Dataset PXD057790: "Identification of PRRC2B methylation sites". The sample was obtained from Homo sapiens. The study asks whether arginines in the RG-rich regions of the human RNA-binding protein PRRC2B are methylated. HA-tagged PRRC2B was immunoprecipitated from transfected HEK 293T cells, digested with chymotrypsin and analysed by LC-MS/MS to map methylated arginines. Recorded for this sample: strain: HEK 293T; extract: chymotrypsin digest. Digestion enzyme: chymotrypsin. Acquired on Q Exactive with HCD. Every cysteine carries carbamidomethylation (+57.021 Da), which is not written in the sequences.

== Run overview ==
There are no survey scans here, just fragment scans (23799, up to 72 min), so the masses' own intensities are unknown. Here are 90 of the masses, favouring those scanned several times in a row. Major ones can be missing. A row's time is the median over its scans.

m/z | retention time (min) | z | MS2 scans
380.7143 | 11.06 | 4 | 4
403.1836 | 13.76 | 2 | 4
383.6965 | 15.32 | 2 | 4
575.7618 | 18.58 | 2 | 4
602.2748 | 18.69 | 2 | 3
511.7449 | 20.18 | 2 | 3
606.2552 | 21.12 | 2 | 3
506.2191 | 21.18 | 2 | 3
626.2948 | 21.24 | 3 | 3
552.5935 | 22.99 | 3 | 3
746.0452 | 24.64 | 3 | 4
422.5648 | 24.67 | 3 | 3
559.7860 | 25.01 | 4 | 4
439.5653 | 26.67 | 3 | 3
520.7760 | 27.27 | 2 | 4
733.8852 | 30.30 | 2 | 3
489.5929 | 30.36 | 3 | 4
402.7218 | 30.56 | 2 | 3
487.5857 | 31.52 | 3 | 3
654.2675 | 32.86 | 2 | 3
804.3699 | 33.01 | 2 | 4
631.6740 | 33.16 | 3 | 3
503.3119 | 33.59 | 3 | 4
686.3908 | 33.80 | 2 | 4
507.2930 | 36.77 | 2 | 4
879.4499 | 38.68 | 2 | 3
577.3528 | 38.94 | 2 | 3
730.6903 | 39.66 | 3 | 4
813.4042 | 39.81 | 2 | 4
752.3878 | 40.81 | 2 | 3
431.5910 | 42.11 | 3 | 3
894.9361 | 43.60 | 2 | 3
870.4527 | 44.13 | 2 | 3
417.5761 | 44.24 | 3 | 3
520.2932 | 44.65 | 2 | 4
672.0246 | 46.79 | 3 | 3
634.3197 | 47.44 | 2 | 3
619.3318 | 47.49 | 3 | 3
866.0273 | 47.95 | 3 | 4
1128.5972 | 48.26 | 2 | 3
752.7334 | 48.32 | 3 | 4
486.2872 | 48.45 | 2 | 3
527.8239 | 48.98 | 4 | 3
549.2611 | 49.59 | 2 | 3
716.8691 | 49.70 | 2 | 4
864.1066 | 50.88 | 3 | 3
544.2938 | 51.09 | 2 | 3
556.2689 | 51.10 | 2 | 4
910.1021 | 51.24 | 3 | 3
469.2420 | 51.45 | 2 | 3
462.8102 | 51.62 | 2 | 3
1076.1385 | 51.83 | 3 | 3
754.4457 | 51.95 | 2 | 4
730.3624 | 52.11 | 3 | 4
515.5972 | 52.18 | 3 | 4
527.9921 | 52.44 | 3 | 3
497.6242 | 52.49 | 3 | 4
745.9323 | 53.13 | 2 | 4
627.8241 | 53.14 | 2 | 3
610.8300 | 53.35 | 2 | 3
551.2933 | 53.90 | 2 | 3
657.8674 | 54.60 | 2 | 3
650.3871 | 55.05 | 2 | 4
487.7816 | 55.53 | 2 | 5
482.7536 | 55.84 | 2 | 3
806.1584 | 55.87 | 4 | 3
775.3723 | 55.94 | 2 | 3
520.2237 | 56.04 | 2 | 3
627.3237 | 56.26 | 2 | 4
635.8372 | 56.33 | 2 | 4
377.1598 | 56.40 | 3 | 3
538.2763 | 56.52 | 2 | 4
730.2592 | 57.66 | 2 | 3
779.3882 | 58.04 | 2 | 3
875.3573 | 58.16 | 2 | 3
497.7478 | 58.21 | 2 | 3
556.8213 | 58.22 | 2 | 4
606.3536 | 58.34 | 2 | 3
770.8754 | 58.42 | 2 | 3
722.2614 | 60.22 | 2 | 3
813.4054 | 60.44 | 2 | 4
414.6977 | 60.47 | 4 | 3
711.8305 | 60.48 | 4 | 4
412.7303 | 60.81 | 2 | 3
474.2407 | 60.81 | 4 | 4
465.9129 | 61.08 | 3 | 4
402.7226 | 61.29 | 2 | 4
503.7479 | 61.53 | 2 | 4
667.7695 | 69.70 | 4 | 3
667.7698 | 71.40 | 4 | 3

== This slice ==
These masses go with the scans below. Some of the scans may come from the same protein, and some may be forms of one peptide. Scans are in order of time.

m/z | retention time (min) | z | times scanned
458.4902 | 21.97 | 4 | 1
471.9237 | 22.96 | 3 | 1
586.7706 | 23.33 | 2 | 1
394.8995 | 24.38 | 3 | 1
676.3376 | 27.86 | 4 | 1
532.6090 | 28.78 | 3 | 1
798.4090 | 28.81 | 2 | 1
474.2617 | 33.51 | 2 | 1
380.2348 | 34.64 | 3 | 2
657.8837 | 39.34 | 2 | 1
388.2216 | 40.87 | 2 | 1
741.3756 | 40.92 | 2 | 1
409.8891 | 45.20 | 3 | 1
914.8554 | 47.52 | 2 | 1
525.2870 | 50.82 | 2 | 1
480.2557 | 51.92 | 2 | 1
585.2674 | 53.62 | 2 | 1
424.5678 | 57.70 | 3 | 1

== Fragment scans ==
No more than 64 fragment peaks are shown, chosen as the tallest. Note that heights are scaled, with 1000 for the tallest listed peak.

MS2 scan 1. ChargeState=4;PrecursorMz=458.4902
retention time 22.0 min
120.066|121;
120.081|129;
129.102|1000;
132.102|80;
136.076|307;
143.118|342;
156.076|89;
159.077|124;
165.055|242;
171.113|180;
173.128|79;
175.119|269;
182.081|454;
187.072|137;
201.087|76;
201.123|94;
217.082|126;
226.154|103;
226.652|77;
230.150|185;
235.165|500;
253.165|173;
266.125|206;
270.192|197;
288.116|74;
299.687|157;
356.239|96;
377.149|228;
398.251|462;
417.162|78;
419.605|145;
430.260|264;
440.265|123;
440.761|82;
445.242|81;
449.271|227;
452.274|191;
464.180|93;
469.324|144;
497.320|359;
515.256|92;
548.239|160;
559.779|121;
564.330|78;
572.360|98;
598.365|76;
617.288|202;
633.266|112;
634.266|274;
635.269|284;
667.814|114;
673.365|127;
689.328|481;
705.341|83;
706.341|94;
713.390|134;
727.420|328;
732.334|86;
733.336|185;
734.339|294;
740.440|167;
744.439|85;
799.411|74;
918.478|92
Candidate: IRQVTDAETKPKSPCT, 99%
Ion assignments:
120.066|121 y1;
120.081|129 ?;
129.102|1000 ?;
132.102|80 ?;
136.076|307 ?;
143.118|342 ?;
156.076|89 ?;
159.077|124 ?;
165.055|242 ?;
171.113|180 ?;
173.128|79 ?;
175.119|269 ?;
182.081|454 ?;
187.072|137 ?;
201.087|76 ?;
201.123|94 ?;
217.082|126 ?;
226.154|103 ?;
226.652|77 ?;
230.150|185 ?;
235.165|500 ?;
253.165|173 b2-NH3;
266.125|206 ?;
270.192|197 b2;
288.116|74 ?;
299.687|157 b5++;
356.239|96 ?;
377.149|228 y3;
398.251|462 b3;
417.162|78 int. TDAE;
419.605|145 ?;
430.260|264 ?;
440.265|123 ?;
440.761|82 ?;
445.242|81 ?;
449.271|227 ?;
452.274|191 ?;
464.180|93 y4;
469.324|144 a4;
497.320|359 b4;
515.256|92 y9-H2O++;
548.239|160 ?;
559.779|121 y10++;
564.330|78 ?;
572.360|98 ?;
598.365|76 b5;
617.288|202 y11++;
633.266|112 ?;
634.266|274 ?;
635.269|284 ?;
667.814|114 y12++;
673.365|127 ?;
689.328|481 y6;
705.341|83 ?;
706.341|94 ?;
713.390|134 b6;
727.420|328 ?;
732.334|86 ?;
733.336|185 ?;
734.339|294 ?;
740.440|167 ?;
744.439|85 ?;
799.411|74 y7-H2O;
918.478|92 y8

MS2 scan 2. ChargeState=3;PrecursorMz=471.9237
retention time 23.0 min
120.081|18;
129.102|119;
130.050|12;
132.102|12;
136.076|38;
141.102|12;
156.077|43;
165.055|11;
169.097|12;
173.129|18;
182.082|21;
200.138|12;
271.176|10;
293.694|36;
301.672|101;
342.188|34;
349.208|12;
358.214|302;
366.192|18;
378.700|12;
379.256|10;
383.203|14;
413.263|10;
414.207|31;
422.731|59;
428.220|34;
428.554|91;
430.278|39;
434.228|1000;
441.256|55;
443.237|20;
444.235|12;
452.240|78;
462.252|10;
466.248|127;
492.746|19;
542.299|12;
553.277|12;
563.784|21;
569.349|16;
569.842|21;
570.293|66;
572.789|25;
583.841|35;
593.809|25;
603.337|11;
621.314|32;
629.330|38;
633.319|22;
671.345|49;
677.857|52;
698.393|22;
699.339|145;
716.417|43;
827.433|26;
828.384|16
Candidate: RANVEEERAARL, 99%
Ion assignments:
120.081|18 ?;
129.102|119 ?;
130.050|12 ?;
132.102|12 y1;
136.076|38 ?;
141.102|12 ?;
156.077|43 ?;
165.055|11 ?;
169.097|12 ?;
173.129|18 ?;
182.082|21 ?;
200.138|12 ?;
271.176|10 y2-NH3;
293.694|36 y5++;
301.672|101 ?;
342.188|34 b3;
349.208|12 y6-H2O++;
358.214|302 y6++;
366.192|18 ?;
378.700|12 ?;
379.256|10 ?;
383.203|14 ?;
413.263|10 a4;
414.207|31 ?;
422.731|59 y7++;
428.220|34 ?;
428.554|91 ?;
430.278|39 y4;
434.228|1000 ?;
441.256|55 b4;
443.237|20 ?;
444.235|12 ?;
452.240|78 ?;
462.252|10 ?;
466.248|127 parent-NH3+++;
492.746|19 b8++;
542.299|12 ?;
553.277|12 b5-NH3;
563.784|21 b10++;
569.349|16 y5-NH3;
569.842|21 ?;
570.293|66 b5;
572.789|25 ?;
583.841|35 ?;
593.809|25 y10++;
603.337|11 ?;
621.314|32 ?;
629.330|38 y11++;
633.319|22 b11-NH3++;
671.345|49 a6;
677.857|52 ?;
698.393|22 y6-NH3;
699.339|145 b6;
716.417|43 ?;
827.433|26 y7-NH3;
828.384|16 b7

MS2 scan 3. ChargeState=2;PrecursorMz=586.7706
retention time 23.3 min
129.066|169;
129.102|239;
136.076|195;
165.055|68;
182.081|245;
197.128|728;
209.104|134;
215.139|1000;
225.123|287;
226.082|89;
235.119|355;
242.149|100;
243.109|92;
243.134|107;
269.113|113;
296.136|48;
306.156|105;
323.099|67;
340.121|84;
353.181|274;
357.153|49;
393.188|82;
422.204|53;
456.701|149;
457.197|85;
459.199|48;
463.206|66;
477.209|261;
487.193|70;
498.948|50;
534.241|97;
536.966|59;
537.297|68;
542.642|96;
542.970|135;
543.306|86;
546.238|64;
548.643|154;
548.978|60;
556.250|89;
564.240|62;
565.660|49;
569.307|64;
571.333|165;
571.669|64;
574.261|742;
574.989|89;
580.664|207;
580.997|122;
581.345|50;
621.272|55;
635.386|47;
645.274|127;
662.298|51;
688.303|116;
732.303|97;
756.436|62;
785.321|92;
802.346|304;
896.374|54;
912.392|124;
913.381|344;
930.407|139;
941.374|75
Candidate: EIQNNPHASY, 99%
Ion assignments:
129.066|169 ?;
129.102|239 ?;
136.076|195 immonium Y;
165.055|68 ?;
182.081|245 y1;
197.128|728 ?;
209.104|134 int. HA;
215.139|1000 a2;
225.123|287 b2-H2O;
226.082|89 ?;
235.119|355 int. PH;
242.149|100 int. IQ;
243.109|92 int. QN;
243.134|107 b2;
269.113|113 y2;
296.136|48 int. HAS;
306.156|105 int. PHA;
323.099|67 ?;
340.121|84 ?;
353.181|274 b3-H2O;
357.153|49 int. QNN;
393.188|82 int. PHAS;
422.204|53 ?;
456.701|149 y8-H2O++;
457.197|85 y8-NH3++;
459.199|48 y4-H2O;
463.206|66 int. NNPH;
477.209|261 y4;
487.193|70 ?;
498.948|50 ?;
534.241|97 ?;
536.966|59 ?;
537.297|68 ?;
542.642|96 ?;
542.970|135 ?;
543.306|86 ?;
546.238|64 ?;
548.643|154 ?;
548.978|60 ?;
556.250|89 y5-H2O;
564.240|62 ?;
565.660|49 ?;
569.307|64 ?;
571.333|165 ?;
571.669|64 ?;
574.261|742 y5;
574.989|89 ?;
580.664|207 ?;
580.997|122 ?;
581.345|50 ?;
621.272|55 ?;
635.386|47 ?;
645.274|127 ?;
662.298|51 ?;
688.303|116 y6;
732.303|97 ?;
756.436|62 ?;
785.321|92 y7-NH3;
802.346|304 y7;
896.374|54 ?;
912.392|124 y8-H2O;
913.381|344 y8-NH3;
930.407|139 y8;
941.374|75 ?

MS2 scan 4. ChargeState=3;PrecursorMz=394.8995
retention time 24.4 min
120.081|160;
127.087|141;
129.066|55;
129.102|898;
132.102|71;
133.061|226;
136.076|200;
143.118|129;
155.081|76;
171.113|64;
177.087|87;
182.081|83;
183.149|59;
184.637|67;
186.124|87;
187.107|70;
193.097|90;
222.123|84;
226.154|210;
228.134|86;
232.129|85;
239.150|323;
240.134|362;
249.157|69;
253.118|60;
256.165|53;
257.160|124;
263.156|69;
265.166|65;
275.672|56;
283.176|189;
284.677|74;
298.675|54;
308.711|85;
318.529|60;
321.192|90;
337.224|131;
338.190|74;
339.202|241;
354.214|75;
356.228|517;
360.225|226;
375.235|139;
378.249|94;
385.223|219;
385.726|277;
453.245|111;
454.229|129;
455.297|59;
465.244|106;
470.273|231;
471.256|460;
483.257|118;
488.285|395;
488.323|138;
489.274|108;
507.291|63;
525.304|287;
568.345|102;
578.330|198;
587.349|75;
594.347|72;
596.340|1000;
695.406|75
Candidate: GPKIEAVQKVN, 99%
Ion assignments:
120.081|160 ?;
127.087|141 a2;
129.066|55 ?;
129.102|898 ?;
132.102|71 ?;
133.061|226 y1;
136.076|200 ?;
143.118|129 ?;
155.081|76 b2;
171.113|64 ?;
177.087|87 ?;
182.081|83 ?;
183.149|59 ?;
184.637|67 ?;
186.124|87 ?;
187.107|70 ?;
193.097|90 ?;
222.123|84 ?;
226.154|210 ?;
228.134|86 ?;
232.129|85 y2;
239.150|323 ?;
240.134|362 ?;
249.157|69 ?;
253.118|60 ?;
256.165|53 ?;
257.160|124 ?;
263.156|69 b5++;
265.166|65 b3-H2O;
275.672|56 ?;
283.176|189 b3;
284.677|74 ?;
298.675|54 b6++;
308.711|85 ?;
318.529|60 ?;
321.192|90 ?;
337.224|131 ?;
338.190|74 ?;
339.202|241 b7-H2O++;
354.214|75 ?;
356.228|517 int. VQK;
360.225|226 y3;
375.235|139 ?;
378.249|94 b4-H2O;
385.223|219 ?;
385.726|277 ?;
453.245|111 ?;
454.229|129 ?;
455.297|59 int. VQKV;
465.244|106 ?;
470.273|231 y4-H2O;
471.256|460 y4-NH3;
483.257|118 ?;
488.285|395 y4;
488.323|138 ?;
489.274|108 ?;
507.291|63 b5-H2O;
525.304|287 b5;
568.345|102 a6;
578.330|198 b6-H2O;
587.349|75 y5;
594.347|72 ?;
596.340|1000 b6;
695.406|75 b7

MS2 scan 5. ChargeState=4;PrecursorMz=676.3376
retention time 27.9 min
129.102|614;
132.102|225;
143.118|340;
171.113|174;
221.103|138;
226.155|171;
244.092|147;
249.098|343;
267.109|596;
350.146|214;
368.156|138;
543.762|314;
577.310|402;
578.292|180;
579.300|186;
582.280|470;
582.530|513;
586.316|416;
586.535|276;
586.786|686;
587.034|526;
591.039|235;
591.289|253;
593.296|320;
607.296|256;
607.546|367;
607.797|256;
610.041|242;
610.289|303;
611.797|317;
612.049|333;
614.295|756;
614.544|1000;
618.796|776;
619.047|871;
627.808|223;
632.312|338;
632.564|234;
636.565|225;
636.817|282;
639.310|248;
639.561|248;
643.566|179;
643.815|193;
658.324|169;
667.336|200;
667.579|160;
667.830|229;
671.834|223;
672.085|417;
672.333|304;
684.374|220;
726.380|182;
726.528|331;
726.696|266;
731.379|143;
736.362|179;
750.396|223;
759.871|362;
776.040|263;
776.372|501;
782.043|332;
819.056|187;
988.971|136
Candidate: EHTKPIPRPDPVHNNEETHDQVL, 90%
Ion assignments:
129.102|614 ?;
132.102|225 y1;
143.118|340 ?;
171.113|174 ?;
221.103|138 ?;
226.155|171 ?;
244.092|147 ?;
249.098|343 b2-H2O;
267.109|596 b2;
350.146|214 b3-H2O;
368.156|138 b3;
543.762|314 ?;
577.310|402 b10-H2O++;
578.292|180 b15+++;
579.300|186 ?;
582.280|470 ?;
582.530|513 ?;
586.316|416 b10++;
586.535|276 ?;
586.786|686 ?;
587.034|526 ?;
591.039|235 ?;
591.289|253 ?;
593.296|320 b5;
607.296|256 ?;
607.546|367 ?;
607.797|256 ?;
610.041|242 ?;
610.289|303 ?;
611.797|317 ?;
612.049|333 ?;
614.295|756 ?;
614.544|1000 ?;
618.796|776 ?;
619.047|871 ?;
627.808|223 ?;
632.312|338 ?;
632.564|234 ?;
636.565|225 ?;
636.817|282 ?;
639.310|248 ?;
639.561|248 ?;
643.566|179 ?;
643.815|193 ?;
658.324|169 ?;
667.336|200 ?;
667.579|160 ?;
667.830|229 ?;
671.834|223 parent-H2O++++;
672.085|417 parent-NH3++++;
672.333|304 parent-NH3++++ isotope;
684.374|220 b12++;
726.380|182 ?;
726.528|331 ?;
726.696|266 ?;
731.379|143 ?;
736.362|179 y19+++;
750.396|223 ?;
759.871|362 ?;
776.040|263 ?;
776.372|501 ?;
782.043|332 b20+++;
819.056|187 ?;
988.971|136 ?

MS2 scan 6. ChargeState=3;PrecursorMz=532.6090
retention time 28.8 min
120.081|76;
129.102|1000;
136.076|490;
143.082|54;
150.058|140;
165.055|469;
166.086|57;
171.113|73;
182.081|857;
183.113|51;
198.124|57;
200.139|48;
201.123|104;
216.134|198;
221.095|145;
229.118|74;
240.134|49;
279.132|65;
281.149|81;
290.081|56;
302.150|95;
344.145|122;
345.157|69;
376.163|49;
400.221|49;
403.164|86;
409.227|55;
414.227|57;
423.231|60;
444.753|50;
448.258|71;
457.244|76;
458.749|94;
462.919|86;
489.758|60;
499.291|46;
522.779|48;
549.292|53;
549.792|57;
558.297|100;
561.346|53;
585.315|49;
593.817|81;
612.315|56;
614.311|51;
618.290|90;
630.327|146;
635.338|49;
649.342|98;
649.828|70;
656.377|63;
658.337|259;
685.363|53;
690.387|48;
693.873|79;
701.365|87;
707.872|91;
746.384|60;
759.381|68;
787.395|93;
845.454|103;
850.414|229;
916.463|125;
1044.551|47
Candidate: KANKDVMEKAAEVY, 99%
Ion assignments:
120.081|76 ?;
129.102|1000 ?;
136.076|490 immonium Y;
143.082|54 ?;
150.058|140 ?;
165.055|469 ?;
166.086|57 ?;
171.113|73 ?;
182.081|857 y1;
183.113|51 b2-NH3;
198.124|57 ?;
200.139|48 b2;
201.123|104 ?;
216.134|198 ?;
221.095|145 ?;
229.118|74 ?;
240.134|49 ?;
279.132|65 ?;
281.149|81 y2;
290.081|56 ?;
302.150|95 ?;
344.145|122 ?;
345.157|69 ?;
376.163|49 ?;
400.221|49 int. EKAA;
403.164|86 ?;
409.227|55 ?;
414.227|57 ?;
423.231|60 ?;
444.753|50 ?;
448.258|71 ?;
457.244|76 int. NKDV;
458.749|94 ?;
462.919|86 ?;
489.758|60 ?;
499.291|46 ?;
522.779|48 b9++;
549.292|53 b10-H2O++;
549.792|57 b10-H2O++ isotope;
558.297|100 b10++;
561.346|53 ?;
585.315|49 ?;
593.817|81 b11++;
612.315|56 ?;
614.311|51 ?;
618.290|90 ?;
630.327|146 ?;
635.338|49 ?;
649.342|98 ?;
649.828|70 b12-NH3++;
656.377|63 b6;
658.337|259 b12++;
685.363|53 ?;
690.387|48 ?;
693.873|79 ?;
701.365|87 ?;
707.872|91 b13++;
746.384|60 ?;
759.381|68 ?;
787.395|93 ?;
845.454|103 ?;
850.414|229 ?;
916.463|125 b8;
1044.551|47 b9

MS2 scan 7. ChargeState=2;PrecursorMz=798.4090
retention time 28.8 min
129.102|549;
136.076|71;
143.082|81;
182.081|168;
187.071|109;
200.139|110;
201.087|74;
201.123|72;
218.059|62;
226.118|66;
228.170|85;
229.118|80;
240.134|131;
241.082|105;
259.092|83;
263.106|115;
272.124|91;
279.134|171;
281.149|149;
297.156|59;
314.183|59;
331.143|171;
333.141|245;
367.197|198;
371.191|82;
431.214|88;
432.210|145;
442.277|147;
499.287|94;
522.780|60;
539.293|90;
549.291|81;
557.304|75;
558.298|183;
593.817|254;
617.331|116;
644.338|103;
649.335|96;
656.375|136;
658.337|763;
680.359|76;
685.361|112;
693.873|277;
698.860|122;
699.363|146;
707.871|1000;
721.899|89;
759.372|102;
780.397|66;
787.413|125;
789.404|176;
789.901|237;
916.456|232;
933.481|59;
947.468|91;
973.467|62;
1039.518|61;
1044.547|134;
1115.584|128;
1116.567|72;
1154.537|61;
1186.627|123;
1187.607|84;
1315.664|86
Same neutral mass as scan 6, in a different charge state and at about the same time. The peaks in common include that scan's b9, b9++, b10++, b11++, b12++, b13++, y1 and y2.
Candidate: KANKDVMEKAAEVY, 99%
Ion assignments:
129.102|549 ?;
136.076|71 immonium Y;
143.082|81 int. AA;
182.081|168 y1;
187.071|109 ?;
200.139|110 b2;
201.087|74 int. AE;
201.123|72 int. EV-CO;
218.059|62 ?;
226.118|66 ?;
228.170|85 ?;
229.118|80 int. EV;
240.134|131 ?;
241.082|105 ?;
259.092|83 ?;
263.106|115 ?;
272.124|91 int. AAE;
279.134|171 ?;
281.149|149 y2;
297.156|59 b3-NH3;
314.183|59 b3;
331.143|171 ?;
333.141|245 ?;
367.197|198 ?;
371.191|82 int. AAEV;
431.214|88 ?;
432.210|145 ?;
442.277|147 b4;
499.287|94 ?;
522.780|60 b9++;
539.293|90 b5-H2O;
549.291|81 b10-H2O++;
557.304|75 b5;
558.298|183 b10++;
593.817|254 b11++;
617.331|116 ?;
644.338|103 ?;
649.335|96 b12-H2O++;
656.375|136 b6;
658.337|763 b12++;
680.359|76 y6;
685.361|112 ?;
693.873|277 ?;
698.860|122 b13-H2O++;
699.363|146 b13-NH3++;
707.871|1000 b13++;
721.899|89 ?;
759.372|102 ?;
780.397|66 ?;
787.413|125 b7;
789.404|176 parent-H2O++;
789.901|237 parent-NH3++;
916.456|232 b8;
933.481|59 ?;
947.468|91 ?;
973.467|62 ?;
1039.518|61 y9;
1044.547|134 b9;
1115.584|128 b10;
1116.567|72 ?;
1154.537|61 y10;
1186.627|123 b11;
1187.607|84 ?;
1315.664|86 b12

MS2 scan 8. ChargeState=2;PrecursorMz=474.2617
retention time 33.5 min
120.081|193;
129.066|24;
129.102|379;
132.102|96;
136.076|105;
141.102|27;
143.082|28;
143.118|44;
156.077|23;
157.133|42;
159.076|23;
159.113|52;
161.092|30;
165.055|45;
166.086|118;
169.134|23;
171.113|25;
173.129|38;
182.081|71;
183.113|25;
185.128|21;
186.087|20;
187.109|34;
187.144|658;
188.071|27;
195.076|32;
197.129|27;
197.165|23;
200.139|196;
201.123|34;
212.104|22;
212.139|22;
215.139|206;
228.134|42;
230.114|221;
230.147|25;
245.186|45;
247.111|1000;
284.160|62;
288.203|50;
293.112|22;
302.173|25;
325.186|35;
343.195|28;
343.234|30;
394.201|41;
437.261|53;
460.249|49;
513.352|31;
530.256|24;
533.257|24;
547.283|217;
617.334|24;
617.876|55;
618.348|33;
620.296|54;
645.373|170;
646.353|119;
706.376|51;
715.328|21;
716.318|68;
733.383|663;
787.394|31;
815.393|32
Candidate: TLSVSGDRL, 98%
Ion assignments:
120.081|193 ?;
129.066|24 ?;
129.102|379 ?;
132.102|96 y1;
136.076|105 ?;
141.102|27 ?;
143.082|28 ?;
143.118|44 ?;
156.077|23 ?;
157.133|42 ?;
159.076|23 ?;
159.113|52 ?;
161.092|30 ?;
165.055|45 ?;
166.086|118 ?;
169.134|23 ?;
171.113|25 ?;
173.129|38 ?;
182.081|71 ?;
183.113|25 ?;
185.128|21 ?;
186.087|20 ?;
187.109|34 ?;
187.144|658 a2;
188.071|27 ?;
195.076|32 ?;
197.129|27 b2-H2O;
197.165|23 ?;
200.139|196 ?;
201.123|34 ?;
212.104|22 ?;
212.139|22 ?;
215.139|206 b2;
228.134|42 ?;
230.114|221 ?;
230.147|25 ?;
245.186|45 ?;
247.111|1000 ?;
284.160|62 b3-H2O;
288.203|50 y2;
293.112|22 ?;
302.173|25 b3;
325.186|35 ?;
343.195|28 ?;
343.234|30 ?;
394.201|41 ?;
437.261|53 ?;
460.249|49 y4;
513.352|31 ?;
530.256|24 y5-NH3;
533.257|24 ?;
547.283|217 y5;
617.334|24 ?;
617.876|55 ?;
618.348|33 ?;
620.296|54 ?;
645.373|170 ?;
646.353|119 y6;
706.376|51 ?;
715.328|21 ?;
716.318|68 ?;
733.383|663 y7;
787.394|31 ?;
815.393|32 ?

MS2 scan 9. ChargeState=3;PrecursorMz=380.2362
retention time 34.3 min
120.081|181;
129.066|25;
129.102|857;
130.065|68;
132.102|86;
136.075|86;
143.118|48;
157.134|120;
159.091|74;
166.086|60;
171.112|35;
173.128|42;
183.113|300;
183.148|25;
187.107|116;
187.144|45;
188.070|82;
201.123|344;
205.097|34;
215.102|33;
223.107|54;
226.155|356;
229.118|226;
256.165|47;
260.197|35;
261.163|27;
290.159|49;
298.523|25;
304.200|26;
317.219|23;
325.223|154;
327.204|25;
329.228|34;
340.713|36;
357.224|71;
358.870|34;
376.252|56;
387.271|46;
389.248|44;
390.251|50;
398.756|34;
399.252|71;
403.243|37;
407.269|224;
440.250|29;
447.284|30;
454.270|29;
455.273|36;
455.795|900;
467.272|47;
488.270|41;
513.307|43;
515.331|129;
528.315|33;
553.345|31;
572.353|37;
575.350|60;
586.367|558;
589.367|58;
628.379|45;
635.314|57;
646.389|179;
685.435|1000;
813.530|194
Candidate: LDPKVAQRVL, 99%
Ion assignments:
120.081|181 ?;
129.066|25 ?;
129.102|857 ?;
130.065|68 ?;
132.102|86 y1;
136.075|86 ?;
143.118|48 int. VA-CO;
157.134|120 ?;
159.091|74 ?;
166.086|60 ?;
171.112|35 int. VA;
173.128|42 ?;
183.113|300 ?;
183.148|25 ?;
187.107|116 ?;
187.144|45 ?;
188.070|82 ?;
201.123|344 a2;
205.097|34 ?;
215.102|33 ?;
223.107|54 ?;
226.155|356 int. PK;
229.118|226 b2;
256.165|47 ?;
260.197|35 ?;
261.163|27 ?;
290.159|49 ?;
298.523|25 ?;
304.200|26 y8+++;
317.219|23 ?;
325.223|154 int. PKV;
327.204|25 ?;
329.228|34 ?;
340.713|36 ?;
357.224|71 ?;
358.870|34 ?;
376.252|56 ?;
387.271|46 y3;
389.248|44 ?;
390.251|50 ?;
398.756|34 y7-NH3++;
399.252|71 ?;
403.243|37 ?;
407.269|224 y7++;
440.250|29 int. DPKV;
447.284|30 y8-NH3++;
454.270|29 b4;
455.273|36 int. VAQR;
455.795|900 y8++;
467.272|47 ?;
488.270|41 ?;
513.307|43 y9++;
515.331|129 y4;
528.315|33 ?;
553.345|31 ?;
572.353|37 ?;
575.350|60 ?;
586.367|558 y5;
589.367|58 ?;
628.379|45 ?;
635.314|57 ?;
646.389|179 ?;
685.435|1000 y6;
813.530|194 y7

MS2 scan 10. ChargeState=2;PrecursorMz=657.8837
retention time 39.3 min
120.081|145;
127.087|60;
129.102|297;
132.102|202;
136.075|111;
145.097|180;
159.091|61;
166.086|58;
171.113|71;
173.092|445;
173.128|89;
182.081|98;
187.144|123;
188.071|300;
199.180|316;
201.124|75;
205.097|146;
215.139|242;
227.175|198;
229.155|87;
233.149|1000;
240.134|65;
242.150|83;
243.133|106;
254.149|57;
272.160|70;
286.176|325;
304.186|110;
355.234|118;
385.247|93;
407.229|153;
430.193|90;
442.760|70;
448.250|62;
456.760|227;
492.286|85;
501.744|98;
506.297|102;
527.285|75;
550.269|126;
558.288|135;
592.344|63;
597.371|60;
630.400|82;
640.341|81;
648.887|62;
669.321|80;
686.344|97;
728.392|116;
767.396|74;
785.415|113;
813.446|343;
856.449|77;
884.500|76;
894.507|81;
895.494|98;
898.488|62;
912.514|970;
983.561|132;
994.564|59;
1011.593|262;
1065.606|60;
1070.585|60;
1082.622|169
Candidate: ILQKNTDVVATL, 99%
Ion assignments:
120.081|145 ?;
127.087|60 ?;
129.102|297 ?;
132.102|202 y1;
136.075|111 ?;
145.097|180 int. AT-CO;
159.091|61 ?;
166.086|58 ?;
171.113|71 int. VA;
173.092|445 int. AT;
173.128|89 ?;
182.081|98 ?;
187.144|123 ?;
188.071|300 ?;
199.180|316 a2;
201.124|75 ?;
205.097|146 ?;
215.139|242 y2-H2O;
227.175|198 b2;
229.155|87 ?;
233.149|1000 y2;
240.134|65 ?;
242.150|83 int. LQ;
243.133|106 ?;
254.149|57 int. VAT-H2O;
272.160|70 int. VAT;
286.176|325 y3-H2O;
304.186|110 y3;
355.234|118 b3;
385.247|93 y4-H2O;
407.229|153 b7++;
430.193|90 int. NTDV;
442.760|70 ?;
448.250|62 b8-NH3++;
456.760|227 b8++;
492.286|85 ?;
501.744|98 ?;
506.297|102 b9++;
527.285|75 ?;
550.269|126 ?;
558.288|135 ?;
592.344|63 ?;
597.371|60 b5;
630.400|82 ?;
640.341|81 ?;
648.887|62 ?;
669.321|80 ?;
686.344|97 ?;
728.392|116 ?;
767.396|74 ?;
785.415|113 ?;
813.446|343 b7;
856.449|77 ?;
884.500|76 ?;
894.507|81 b8-H2O;
895.494|98 b8-NH3;
898.488|62 ?;
912.514|970 b8;
983.561|132 ?;
994.564|59 b9-NH3;
1011.593|262 ?;
1065.606|60 ?;
1070.585|60 y10-H2O;
1082.622|169 b10

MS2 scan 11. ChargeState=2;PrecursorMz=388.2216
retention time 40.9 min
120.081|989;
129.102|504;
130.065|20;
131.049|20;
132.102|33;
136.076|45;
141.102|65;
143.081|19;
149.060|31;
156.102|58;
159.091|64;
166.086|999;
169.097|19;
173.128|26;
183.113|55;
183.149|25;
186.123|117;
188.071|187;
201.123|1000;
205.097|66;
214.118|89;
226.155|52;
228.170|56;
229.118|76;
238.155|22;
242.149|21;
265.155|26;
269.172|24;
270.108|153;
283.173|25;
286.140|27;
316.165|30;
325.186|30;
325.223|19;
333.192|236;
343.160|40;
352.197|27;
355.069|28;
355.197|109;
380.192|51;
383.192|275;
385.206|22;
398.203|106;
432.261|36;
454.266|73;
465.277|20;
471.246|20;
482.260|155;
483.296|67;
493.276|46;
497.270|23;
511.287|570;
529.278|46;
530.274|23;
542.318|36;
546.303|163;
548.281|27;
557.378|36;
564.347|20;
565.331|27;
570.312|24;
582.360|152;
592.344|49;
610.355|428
Candidate: KPGDLVF, 99%
Ion assignments:
120.081|989 immonium F;
129.102|504 ?;
130.065|20 ?;
131.049|20 ?;
132.102|33 ?;
136.076|45 ?;
141.102|65 ?;
143.081|19 ?;
149.060|31 ?;
156.102|58 ?;
159.091|64 ?;
166.086|999 y1;
169.097|19 ?;
173.128|26 ?;
183.113|55 ?;
183.149|25 ?;
186.123|117 ?;
188.071|187 ?;
201.123|1000 int. DL-CO;
205.097|66 ?;
214.118|89 ?;
226.155|52 b2;
228.170|56 ?;
229.118|76 int. DL;
238.155|22 ?;
242.149|21 ?;
265.155|26 y2;
269.172|24 ?;
270.108|153 int. PGD;
283.173|25 b3;
286.140|27 int. GDL;
316.165|30 ?;
325.186|30 ?;
325.223|19 ?;
333.192|236 ?;
343.160|40 ?;
352.197|27 ?;
355.069|28 ?;
355.197|109 ?;
380.192|51 b4-H2O;
383.192|275 int. PGDL;
385.206|22 int. GDLV;
398.203|106 b4;
432.261|36 ?;
454.266|73 ?;
465.277|20 ?;
471.246|20 ?;
482.260|155 int. PGDLV;
483.296|67 a5;
493.276|46 b5-H2O;
497.270|23 ?;
511.287|570 b5;
529.278|46 ?;
530.274|23 ?;
542.318|36 ?;
546.303|163 ?;
548.281|27 ?;
557.378|36 ?;
564.347|20 ?;
565.331|27 ?;
570.312|24 ?;
582.360|152 a6;
592.344|49 b6-H2O;
610.355|428 b6

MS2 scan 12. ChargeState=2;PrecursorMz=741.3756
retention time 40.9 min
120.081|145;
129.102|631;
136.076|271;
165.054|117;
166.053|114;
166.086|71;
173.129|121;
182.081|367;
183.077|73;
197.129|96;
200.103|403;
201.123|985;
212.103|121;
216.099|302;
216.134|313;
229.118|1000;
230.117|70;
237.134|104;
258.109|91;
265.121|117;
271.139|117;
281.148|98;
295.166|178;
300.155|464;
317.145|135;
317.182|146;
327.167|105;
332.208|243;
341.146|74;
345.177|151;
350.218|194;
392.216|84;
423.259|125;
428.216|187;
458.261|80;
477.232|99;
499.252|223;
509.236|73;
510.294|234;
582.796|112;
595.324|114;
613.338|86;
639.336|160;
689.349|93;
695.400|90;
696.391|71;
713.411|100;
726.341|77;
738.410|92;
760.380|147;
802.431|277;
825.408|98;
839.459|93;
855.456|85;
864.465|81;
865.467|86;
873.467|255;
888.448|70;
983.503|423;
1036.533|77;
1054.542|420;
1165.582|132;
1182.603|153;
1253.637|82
Candidate: DLAQAGSTVESKIY, 99%
Ion assignments:
120.081|145 ?;
129.102|631 ?;
136.076|271 immonium Y;
165.054|117 ?;
166.053|114 ?;
166.086|71 ?;
173.129|121 ?;
182.081|367 y1;
183.077|73 ?;
197.129|96 ?;
200.103|403 int. AQ;
201.123|985 a2;
212.103|121 ?;
216.099|302 int. AGS;
216.134|313 int. SK;
229.118|1000 b2;
230.117|70 ?;
237.134|104 ?;
258.109|91 ?;
265.121|117 ?;
271.139|117 int. AQA;
281.148|98 ?;
295.166|178 y2;
300.155|464 b3;
317.145|135 int. AGST;
317.182|146 ?;
327.167|105 int. ESK-H2O;
332.208|243 ?;
341.146|74 ?;
345.177|151 int. ESK;
350.218|194 ?;
392.216|84 ?;
423.259|125 y3;
428.216|187 b4;
458.261|80 int. ESKI;
477.232|99 ?;
499.252|223 b5;
509.236|73 ?;
510.294|234 y4;
582.796|112 y11-H2O++;
595.324|114 ?;
613.338|86 ?;
639.336|160 y5;
689.349|93 ?;
695.400|90 ?;
696.391|71 ?;
713.411|100 ?;
726.341|77 b8-H2O;
738.410|92 y6;
760.380|147 ?;
802.431|277 ?;
825.408|98 b9-H2O;
839.459|93 y7;
855.456|85 ?;
864.465|81 ?;
865.467|86 ?;
873.467|255 ?;
888.448|70 ?;
983.503|423 y9;
1036.533|77 y10-H2O;
1054.542|420 y10;
1165.582|132 y11-NH3;
1182.603|153 y11;
1253.637|82 y12

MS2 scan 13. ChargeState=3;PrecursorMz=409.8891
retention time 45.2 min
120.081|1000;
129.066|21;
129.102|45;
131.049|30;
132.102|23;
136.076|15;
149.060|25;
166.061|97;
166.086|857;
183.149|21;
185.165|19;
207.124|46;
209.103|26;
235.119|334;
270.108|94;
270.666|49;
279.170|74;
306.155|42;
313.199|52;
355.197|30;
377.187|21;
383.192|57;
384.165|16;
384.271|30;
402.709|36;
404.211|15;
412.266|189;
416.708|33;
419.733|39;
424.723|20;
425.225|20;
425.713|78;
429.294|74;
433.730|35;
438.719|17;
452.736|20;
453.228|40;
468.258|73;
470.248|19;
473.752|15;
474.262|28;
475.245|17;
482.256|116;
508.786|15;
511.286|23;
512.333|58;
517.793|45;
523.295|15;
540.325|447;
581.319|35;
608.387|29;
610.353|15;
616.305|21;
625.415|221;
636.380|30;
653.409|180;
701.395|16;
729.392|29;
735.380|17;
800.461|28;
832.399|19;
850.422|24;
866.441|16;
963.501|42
Compared with scan 11, the neutral mass is about 452.22 Da heavier. The peaks in common include that scan's y1. Moved by the same mass: scan 11's b4 to 850.422 (b8 here), b5 to 963.501 (b9 here).
Candidate: PHAFKPGDLVF, 99%
Ion assignments:
120.081|1000 immonium F;
129.066|21 ?;
129.102|45 ?;
131.049|30 ?;
132.102|23 ?;
136.076|15 ?;
149.060|25 ?;
166.061|97 ?;
166.086|857 y1;
183.149|21 ?;
185.165|19 ?;
207.124|46 a2;
209.103|26 int. HA;
235.119|334 b2;
270.108|94 int. PGD;
270.666|49 ?;
279.170|74 ?;
306.155|42 b3;
313.199|52 ?;
355.197|30 ?;
377.187|21 ?;
383.192|57 int. PGDL;
384.165|16 ?;
384.271|30 ?;
402.709|36 ?;
404.211|15 parent-NH3+++;
412.266|189 ?;
416.708|33 b8-H2O++;
419.733|39 ?;
424.723|20 ?;
425.225|20 ?;
425.713|78 b8++;
429.294|74 ?;
433.730|35 ?;
438.719|17 ?;
452.736|20 ?;
453.228|40 b4;
468.258|73 ?;
470.248|19 ?;
473.752|15 ?;
474.262|28 ?;
475.245|17 ?;
482.256|116 b9++;
508.786|15 ?;
511.286|23 ?;
512.333|58 ?;
517.793|45 ?;
523.295|15 ?;
540.325|447 ?;
581.319|35 b5;
608.387|29 ?;
610.353|15 ?;
616.305|21 ?;
625.415|221 ?;
636.380|30 ?;
653.409|180 ?;
701.395|16 ?;
729.392|29 ?;
735.380|17 ?;
800.461|28 ?;
832.399|19 ?;
850.422|24 b8;
866.441|16 ?;
963.501|42 b9

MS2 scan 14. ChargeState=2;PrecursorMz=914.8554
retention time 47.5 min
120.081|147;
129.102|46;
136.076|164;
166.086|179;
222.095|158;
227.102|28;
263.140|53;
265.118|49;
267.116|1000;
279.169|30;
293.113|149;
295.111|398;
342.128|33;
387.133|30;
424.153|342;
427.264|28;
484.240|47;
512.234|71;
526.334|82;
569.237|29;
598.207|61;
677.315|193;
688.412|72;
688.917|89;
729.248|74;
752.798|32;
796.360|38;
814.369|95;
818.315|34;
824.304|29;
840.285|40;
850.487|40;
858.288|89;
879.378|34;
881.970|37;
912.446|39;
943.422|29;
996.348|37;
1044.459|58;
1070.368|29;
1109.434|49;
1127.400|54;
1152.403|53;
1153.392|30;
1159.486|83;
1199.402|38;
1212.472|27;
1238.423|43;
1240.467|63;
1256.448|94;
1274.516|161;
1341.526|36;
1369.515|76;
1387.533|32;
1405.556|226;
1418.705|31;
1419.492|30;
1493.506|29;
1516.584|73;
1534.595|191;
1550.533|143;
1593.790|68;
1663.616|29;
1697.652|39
Candidate: MYEMDDTEHPEDGIF, 99%
Ion assignments:
120.081|147 immonium F;
129.102|46 ?;
136.076|164 immonium Y;
166.086|179 y1;
222.095|158 ?;
227.102|28 int. PE;
263.140|53 ?;
265.118|49 int. YE-CO;
267.116|1000 a2;
279.169|30 y2;
293.113|149 int. YE;
295.111|398 b2;
342.128|33 int. PED;
387.133|30 ?;
424.153|342 b3;
427.264|28 ?;
484.240|47 ?;
512.234|71 int. PEDGI;
526.334|82 ?;
569.237|29 ?;
598.207|61 ?;
677.315|193 y6;
688.412|72 ?;
688.917|89 ?;
729.248|74 ?;
752.798|32 ?;
796.360|38 y7-H2O;
814.369|95 y7;
818.315|34 ?;
824.304|29 ?;
840.285|40 ?;
850.487|40 ?;
858.288|89 ?;
879.378|34 ?;
881.970|37 ?;
912.446|39 ?;
943.422|29 y8;
996.348|37 ?;
1044.459|58 y9;
1070.368|29 ?;
1109.434|49 ?;
1127.400|54 ?;
1152.403|53 b9;
1153.392|30 ?;
1159.486|83 y10;
1199.402|38 ?;
1212.472|27 ?;
1238.423|43 ?;
1240.467|63 ?;
1256.448|94 ?;
1274.516|161 y11;
1341.526|36 ?;
1369.515|76 ?;
1387.533|32 y12-H2O;
1405.556|226 y12;
1418.705|31 ?;
1419.492|30 ?;
1493.506|29 b12;
1516.584|73 y13-H2O;
1534.595|191 y13;
1550.533|143 b13;
1593.790|68 ?;
1663.616|29 b14;
1697.652|39 y14

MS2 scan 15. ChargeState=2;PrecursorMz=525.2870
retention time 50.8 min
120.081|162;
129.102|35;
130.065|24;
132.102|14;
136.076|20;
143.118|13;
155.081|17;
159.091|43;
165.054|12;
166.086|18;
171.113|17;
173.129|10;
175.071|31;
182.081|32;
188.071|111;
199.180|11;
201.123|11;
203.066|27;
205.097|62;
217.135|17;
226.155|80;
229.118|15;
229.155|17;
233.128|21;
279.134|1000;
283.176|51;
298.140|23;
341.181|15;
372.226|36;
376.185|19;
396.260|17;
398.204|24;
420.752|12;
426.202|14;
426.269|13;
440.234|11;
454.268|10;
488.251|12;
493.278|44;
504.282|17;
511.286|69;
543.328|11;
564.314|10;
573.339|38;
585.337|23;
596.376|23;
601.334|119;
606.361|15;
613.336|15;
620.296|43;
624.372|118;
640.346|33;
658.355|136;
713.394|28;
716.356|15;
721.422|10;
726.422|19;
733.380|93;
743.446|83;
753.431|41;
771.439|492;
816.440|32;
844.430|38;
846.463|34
Candidate: LGPKDLFPY, 90%; alternatively LGPKDIFPY, 10%
Ion assignments, assuming the first:
120.081|162 immonium F;
129.102|35 ?;
130.065|24 ?;
132.102|14 ?;
136.076|20 immonium Y;
143.118|13 a2;
155.081|17 int. GP;
159.091|43 ?;
165.054|12 ?;
166.086|18 ?;
171.113|17 b2;
173.129|10 ?;
175.071|31 ?;
182.081|32 y1;
188.071|111 ?;
199.180|11 ?;
201.123|11 int. DL-CO;
203.066|27 ?;
205.097|62 ?;
217.135|17 ?;
226.155|80 int. PK;
229.118|15 int. DL;
229.155|17 ?;
233.128|21 ?;
279.134|1000 y2;
283.176|51 int. GPK;
298.140|23 ?;
341.181|15 int. PKD;
372.226|36 ?;
376.185|19 int. DLF;
396.260|17 b4;
398.204|24 int. GPKD;
420.752|12 ?;
426.202|14 y3;
426.269|13 ?;
440.234|11 y7++;
454.268|10 int. PKDL;
488.251|12 ?;
493.278|44 b5-H2O;
504.282|17 int. KDLF;
511.286|69 b5;
543.328|11 ?;
564.314|10 ?;
573.339|38 ?;
585.337|23 ?;
596.376|23 a6;
601.334|119 int. PKDLF;
606.361|15 b6-H2O;
613.336|15 ?;
620.296|43 ?;
624.372|118 b6;
640.346|33 ?;
658.355|136 ?;
713.394|28 ?;
716.356|15 ?;
721.422|10 ?;
726.422|19 ?;
733.380|93 ?;
743.446|83 a7;
753.431|41 b7-H2O;
771.439|492 b7;
816.440|32 ?;
844.430|38 ?;
846.463|34 ?

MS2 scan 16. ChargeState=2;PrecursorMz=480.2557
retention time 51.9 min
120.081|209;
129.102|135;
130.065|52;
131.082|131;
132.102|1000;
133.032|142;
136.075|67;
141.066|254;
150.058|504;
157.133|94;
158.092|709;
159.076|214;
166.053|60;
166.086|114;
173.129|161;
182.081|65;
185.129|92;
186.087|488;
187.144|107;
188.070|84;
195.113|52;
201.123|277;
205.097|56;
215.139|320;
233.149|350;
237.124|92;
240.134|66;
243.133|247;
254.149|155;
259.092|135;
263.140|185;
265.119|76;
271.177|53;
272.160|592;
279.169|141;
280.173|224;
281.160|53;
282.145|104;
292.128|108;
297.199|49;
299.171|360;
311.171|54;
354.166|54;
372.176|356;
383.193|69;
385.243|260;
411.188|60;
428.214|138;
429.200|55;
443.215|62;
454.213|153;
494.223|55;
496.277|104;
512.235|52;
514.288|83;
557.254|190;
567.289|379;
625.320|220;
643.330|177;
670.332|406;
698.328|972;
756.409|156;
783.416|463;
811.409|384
Candidate: NALEELGTL, 99%
Ion assignments:
120.081|209 ?;
129.102|135 ?;
130.065|52 ?;
131.082|131 int. GT-CO;
132.102|1000 y1;
133.032|142 ?;
136.075|67 ?;
141.066|254 int. GT-H2O;
150.058|504 ?;
157.133|94 int. AL-CO;
158.092|709 a2;
159.076|214 int. GT;
166.053|60 ?;
166.086|114 ?;
173.129|161 ?;
182.081|65 ?;
185.129|92 int. AL;
186.087|488 b2;
187.144|107 ?;
188.070|84 ?;
195.113|52 ?;
201.123|277 ?;
205.097|56 ?;
215.139|320 y2-H2O;
233.149|350 y2;
237.124|92 ?;
240.134|66 ?;
243.133|247 int. LE;
254.149|155 ?;
259.092|135 int. EE;
263.140|185 ?;
265.119|76 ?;
271.177|53 a3;
272.160|592 y3-H2O;
279.169|141 ?;
280.173|224 ?;
281.160|53 b3-H2O;
282.145|104 b3-NH3;
292.128|108 ?;
297.199|49 ?;
299.171|360 b3;
311.171|54 ?;
354.166|54 int. LEE-H2O;
372.176|356 int. LEE;
383.193|69 ?;
385.243|260 y4-H2O;
411.188|60 b4-NH3;
428.214|138 b4;
429.200|55 int. EELG;
443.215|62 int. ALEE;
454.213|153 ?;
494.223|55 ?;
496.277|104 ?;
512.235|52 ?;
514.288|83 y5-H2O;
557.254|190 b5;
567.289|379 ?;
625.320|220 ?;
643.330|177 y6-H2O;
670.332|406 ?;
698.328|972 ?;
756.409|156 y7-H2O;
783.416|463 ?;
811.409|384 ?

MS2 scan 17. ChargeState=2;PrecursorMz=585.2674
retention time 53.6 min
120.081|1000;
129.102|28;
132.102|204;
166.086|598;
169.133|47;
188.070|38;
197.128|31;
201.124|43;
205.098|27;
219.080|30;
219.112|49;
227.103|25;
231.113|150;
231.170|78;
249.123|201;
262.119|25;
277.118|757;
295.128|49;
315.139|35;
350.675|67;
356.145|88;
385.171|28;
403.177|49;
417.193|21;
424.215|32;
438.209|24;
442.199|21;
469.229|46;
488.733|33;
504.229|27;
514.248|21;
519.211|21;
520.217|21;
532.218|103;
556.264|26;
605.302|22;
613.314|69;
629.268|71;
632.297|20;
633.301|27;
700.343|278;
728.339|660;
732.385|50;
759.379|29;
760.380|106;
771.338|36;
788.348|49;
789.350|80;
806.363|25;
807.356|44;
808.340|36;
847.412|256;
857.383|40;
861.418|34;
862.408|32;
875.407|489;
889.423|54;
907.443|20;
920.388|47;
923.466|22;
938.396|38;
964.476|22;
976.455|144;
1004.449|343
Candidate: DMREPVFEF, 99%
Ion assignments:
120.081|1000 immonium F;
129.102|28 ?;
132.102|204 ?;
166.086|598 y1;
169.133|47 int. PV-CO;
188.070|38 ?;
197.128|31 int. PV;
201.124|43 ?;
205.098|27 ?;
219.080|30 a2;
219.112|49 ?;
227.103|25 int. EP;
231.113|150 ?;
231.170|78 ?;
249.123|201 ?;
262.119|25 ?;
277.118|757 y2-H2O;
295.128|49 y2;
315.139|35 b5++;
350.675|67 ?;
356.145|88 ?;
385.171|28 ?;
403.177|49 b3;
417.193|21 int. MRE;
424.215|32 ?;
438.209|24 b7++;
442.199|21 y3;
469.229|46 ?;
488.733|33 ?;
504.229|27 ?;
514.248|21 int. MREP;
519.211|21 ?;
520.217|21 ?;
532.218|103 b4;
556.264|26 ?;
605.302|22 ?;
613.314|69 ?;
629.268|71 b5;
632.297|20 ?;
633.301|27 ?;
700.343|278 a6;
728.339|660 b6;
732.385|50 ?;
759.379|29 ?;
760.380|106 ?;
771.338|36 ?;
788.348|49 ?;
789.350|80 ?;
806.363|25 ?;
807.356|44 ?;
808.340|36 ?;
847.412|256 a7;
857.383|40 ?;
861.418|34 ?;
862.408|32 ?;
875.407|489 b7;
889.423|54 ?;
907.443|20 ?;
920.388|47 ?;
923.466|22 y7;
938.396|38 ?;
964.476|22 ?;
976.455|144 a8;
1004.449|343 b8

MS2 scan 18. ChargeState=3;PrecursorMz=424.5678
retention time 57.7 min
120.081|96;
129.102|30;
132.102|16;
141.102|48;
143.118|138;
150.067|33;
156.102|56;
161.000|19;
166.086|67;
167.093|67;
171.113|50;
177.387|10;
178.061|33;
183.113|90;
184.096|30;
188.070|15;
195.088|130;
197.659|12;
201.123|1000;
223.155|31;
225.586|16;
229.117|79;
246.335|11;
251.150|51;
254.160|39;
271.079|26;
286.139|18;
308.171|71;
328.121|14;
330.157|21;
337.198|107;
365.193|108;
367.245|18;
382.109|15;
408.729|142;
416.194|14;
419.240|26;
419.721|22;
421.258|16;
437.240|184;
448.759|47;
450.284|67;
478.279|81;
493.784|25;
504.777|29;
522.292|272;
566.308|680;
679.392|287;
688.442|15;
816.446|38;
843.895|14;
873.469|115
Candidate: DLGLGHLPRFF, 99%
Ion assignments:
120.081|96 immonium F;
129.102|30 ?;
132.102|16 ?;
141.102|48 ?;
143.118|138 int. LG-CO;
150.067|33 ?;
156.102|56 ?;
161.000|19 ?;
166.086|67 y1;
167.093|67 int. GH-CO;
171.113|50 int. LG;
177.387|10 ?;
178.061|33 ?;
183.113|90 ?;
184.096|30 ?;
188.070|15 ?;
195.088|130 int. GH;
197.659|12 ?;
201.123|1000 a2;
223.155|31 int. HL-CO;
225.586|16 ?;
229.117|79 b2;
246.335|11 ?;
251.150|51 int. HL;
254.160|39 int. PR;
271.079|26 ?;
286.139|18 b3;
308.171|71 int. LGH;
328.121|14 ?;
330.157|21 ?;
337.198|107 ?;
365.193|108 int. GLGH;
367.245|18 int. LPR;
382.109|15 ?;
408.729|142 y6++;
416.194|14 ?;
419.240|26 ?;
419.721|22 ?;
421.258|16 int. LGHL;
437.240|184 y7++;
448.759|47 ?;
450.284|67 ?;
478.279|81 ?;
493.784|25 y8++;
504.777|29 ?;
522.292|272 y9++;
566.308|680 y4;
679.392|287 y5;
688.442|15 ?;
816.446|38 y6;
843.895|14 ?;
873.469|115 y7

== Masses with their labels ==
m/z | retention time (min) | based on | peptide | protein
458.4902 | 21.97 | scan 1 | IRQVTDAETKPKSPCT | BUB3
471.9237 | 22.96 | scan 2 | RANVEEERAARL | MRPL38
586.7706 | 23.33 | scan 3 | EIQNNPHASY | HDGFL2
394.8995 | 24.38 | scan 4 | GPKIEAVQKVN | HDGFL2
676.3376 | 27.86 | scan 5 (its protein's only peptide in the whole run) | EHTKPIPRPDPVHNNEETHDQVL | MRPL42 (rests on one peptide)
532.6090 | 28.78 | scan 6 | KANKDVMEKAAEVY | HDGFL2
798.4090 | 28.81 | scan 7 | KANKDVMEKAAEVY | HDGFL2
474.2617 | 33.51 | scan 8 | TLSVSGDRL | BUB3
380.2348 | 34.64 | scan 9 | LDPKVAQRVL | RRP12
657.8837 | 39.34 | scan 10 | ILQKNTDVVATL | HDGFL2
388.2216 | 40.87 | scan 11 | KPGDLVF | HDGFL2
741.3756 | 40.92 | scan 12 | DLAQAGSTVESKIY | RRP12
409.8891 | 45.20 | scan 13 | PHAFKPGDLVF | HDGFL2
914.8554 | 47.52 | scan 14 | MYEMDDTEHPEDGIF | BUB3
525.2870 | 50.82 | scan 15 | LGPKDLFPY | HDGFL2 (or a close relative)
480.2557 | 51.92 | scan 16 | NALEELGTL | HDGFL2
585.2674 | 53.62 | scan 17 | DMREPVFEF | MRPL38
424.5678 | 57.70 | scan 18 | DLGLGHLPRFF | RRP12

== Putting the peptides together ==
- Scans 1, 8 and 14: 3 peptides of Mitotic checkpoint protein BUB3 (BUB3, O43684). These scans cover residues 142-150 and 298-328 of its 328 residues.
- Scans 2 and 17: 2 peptides of Large ribosomal subunit protein mL38 (MRPL38, Q96DV4). These scans cover residues 114-125 and 336-344 of its 380 residues.
- Scans 3, 4, 6, 7, 10, 11, 13, 15 and 16: 8 peptides of Hepatoma-derived growth factor-related protein 2 (HDGFL2, Q7Z4V5). These scans cover residues 2-12, 53-61, 83-92, 498-506, 512-523, 530-543 and 552-562 of its 671 residues. 1 of the peptides could also come from a close relative.
- Scans 9, 12 and 18: 3 peptides of RRP12-like protein (RRP12, Q5JTH9). These scans cover residues 407-417, 602-615 and 1121-1130 of its 1297 residues.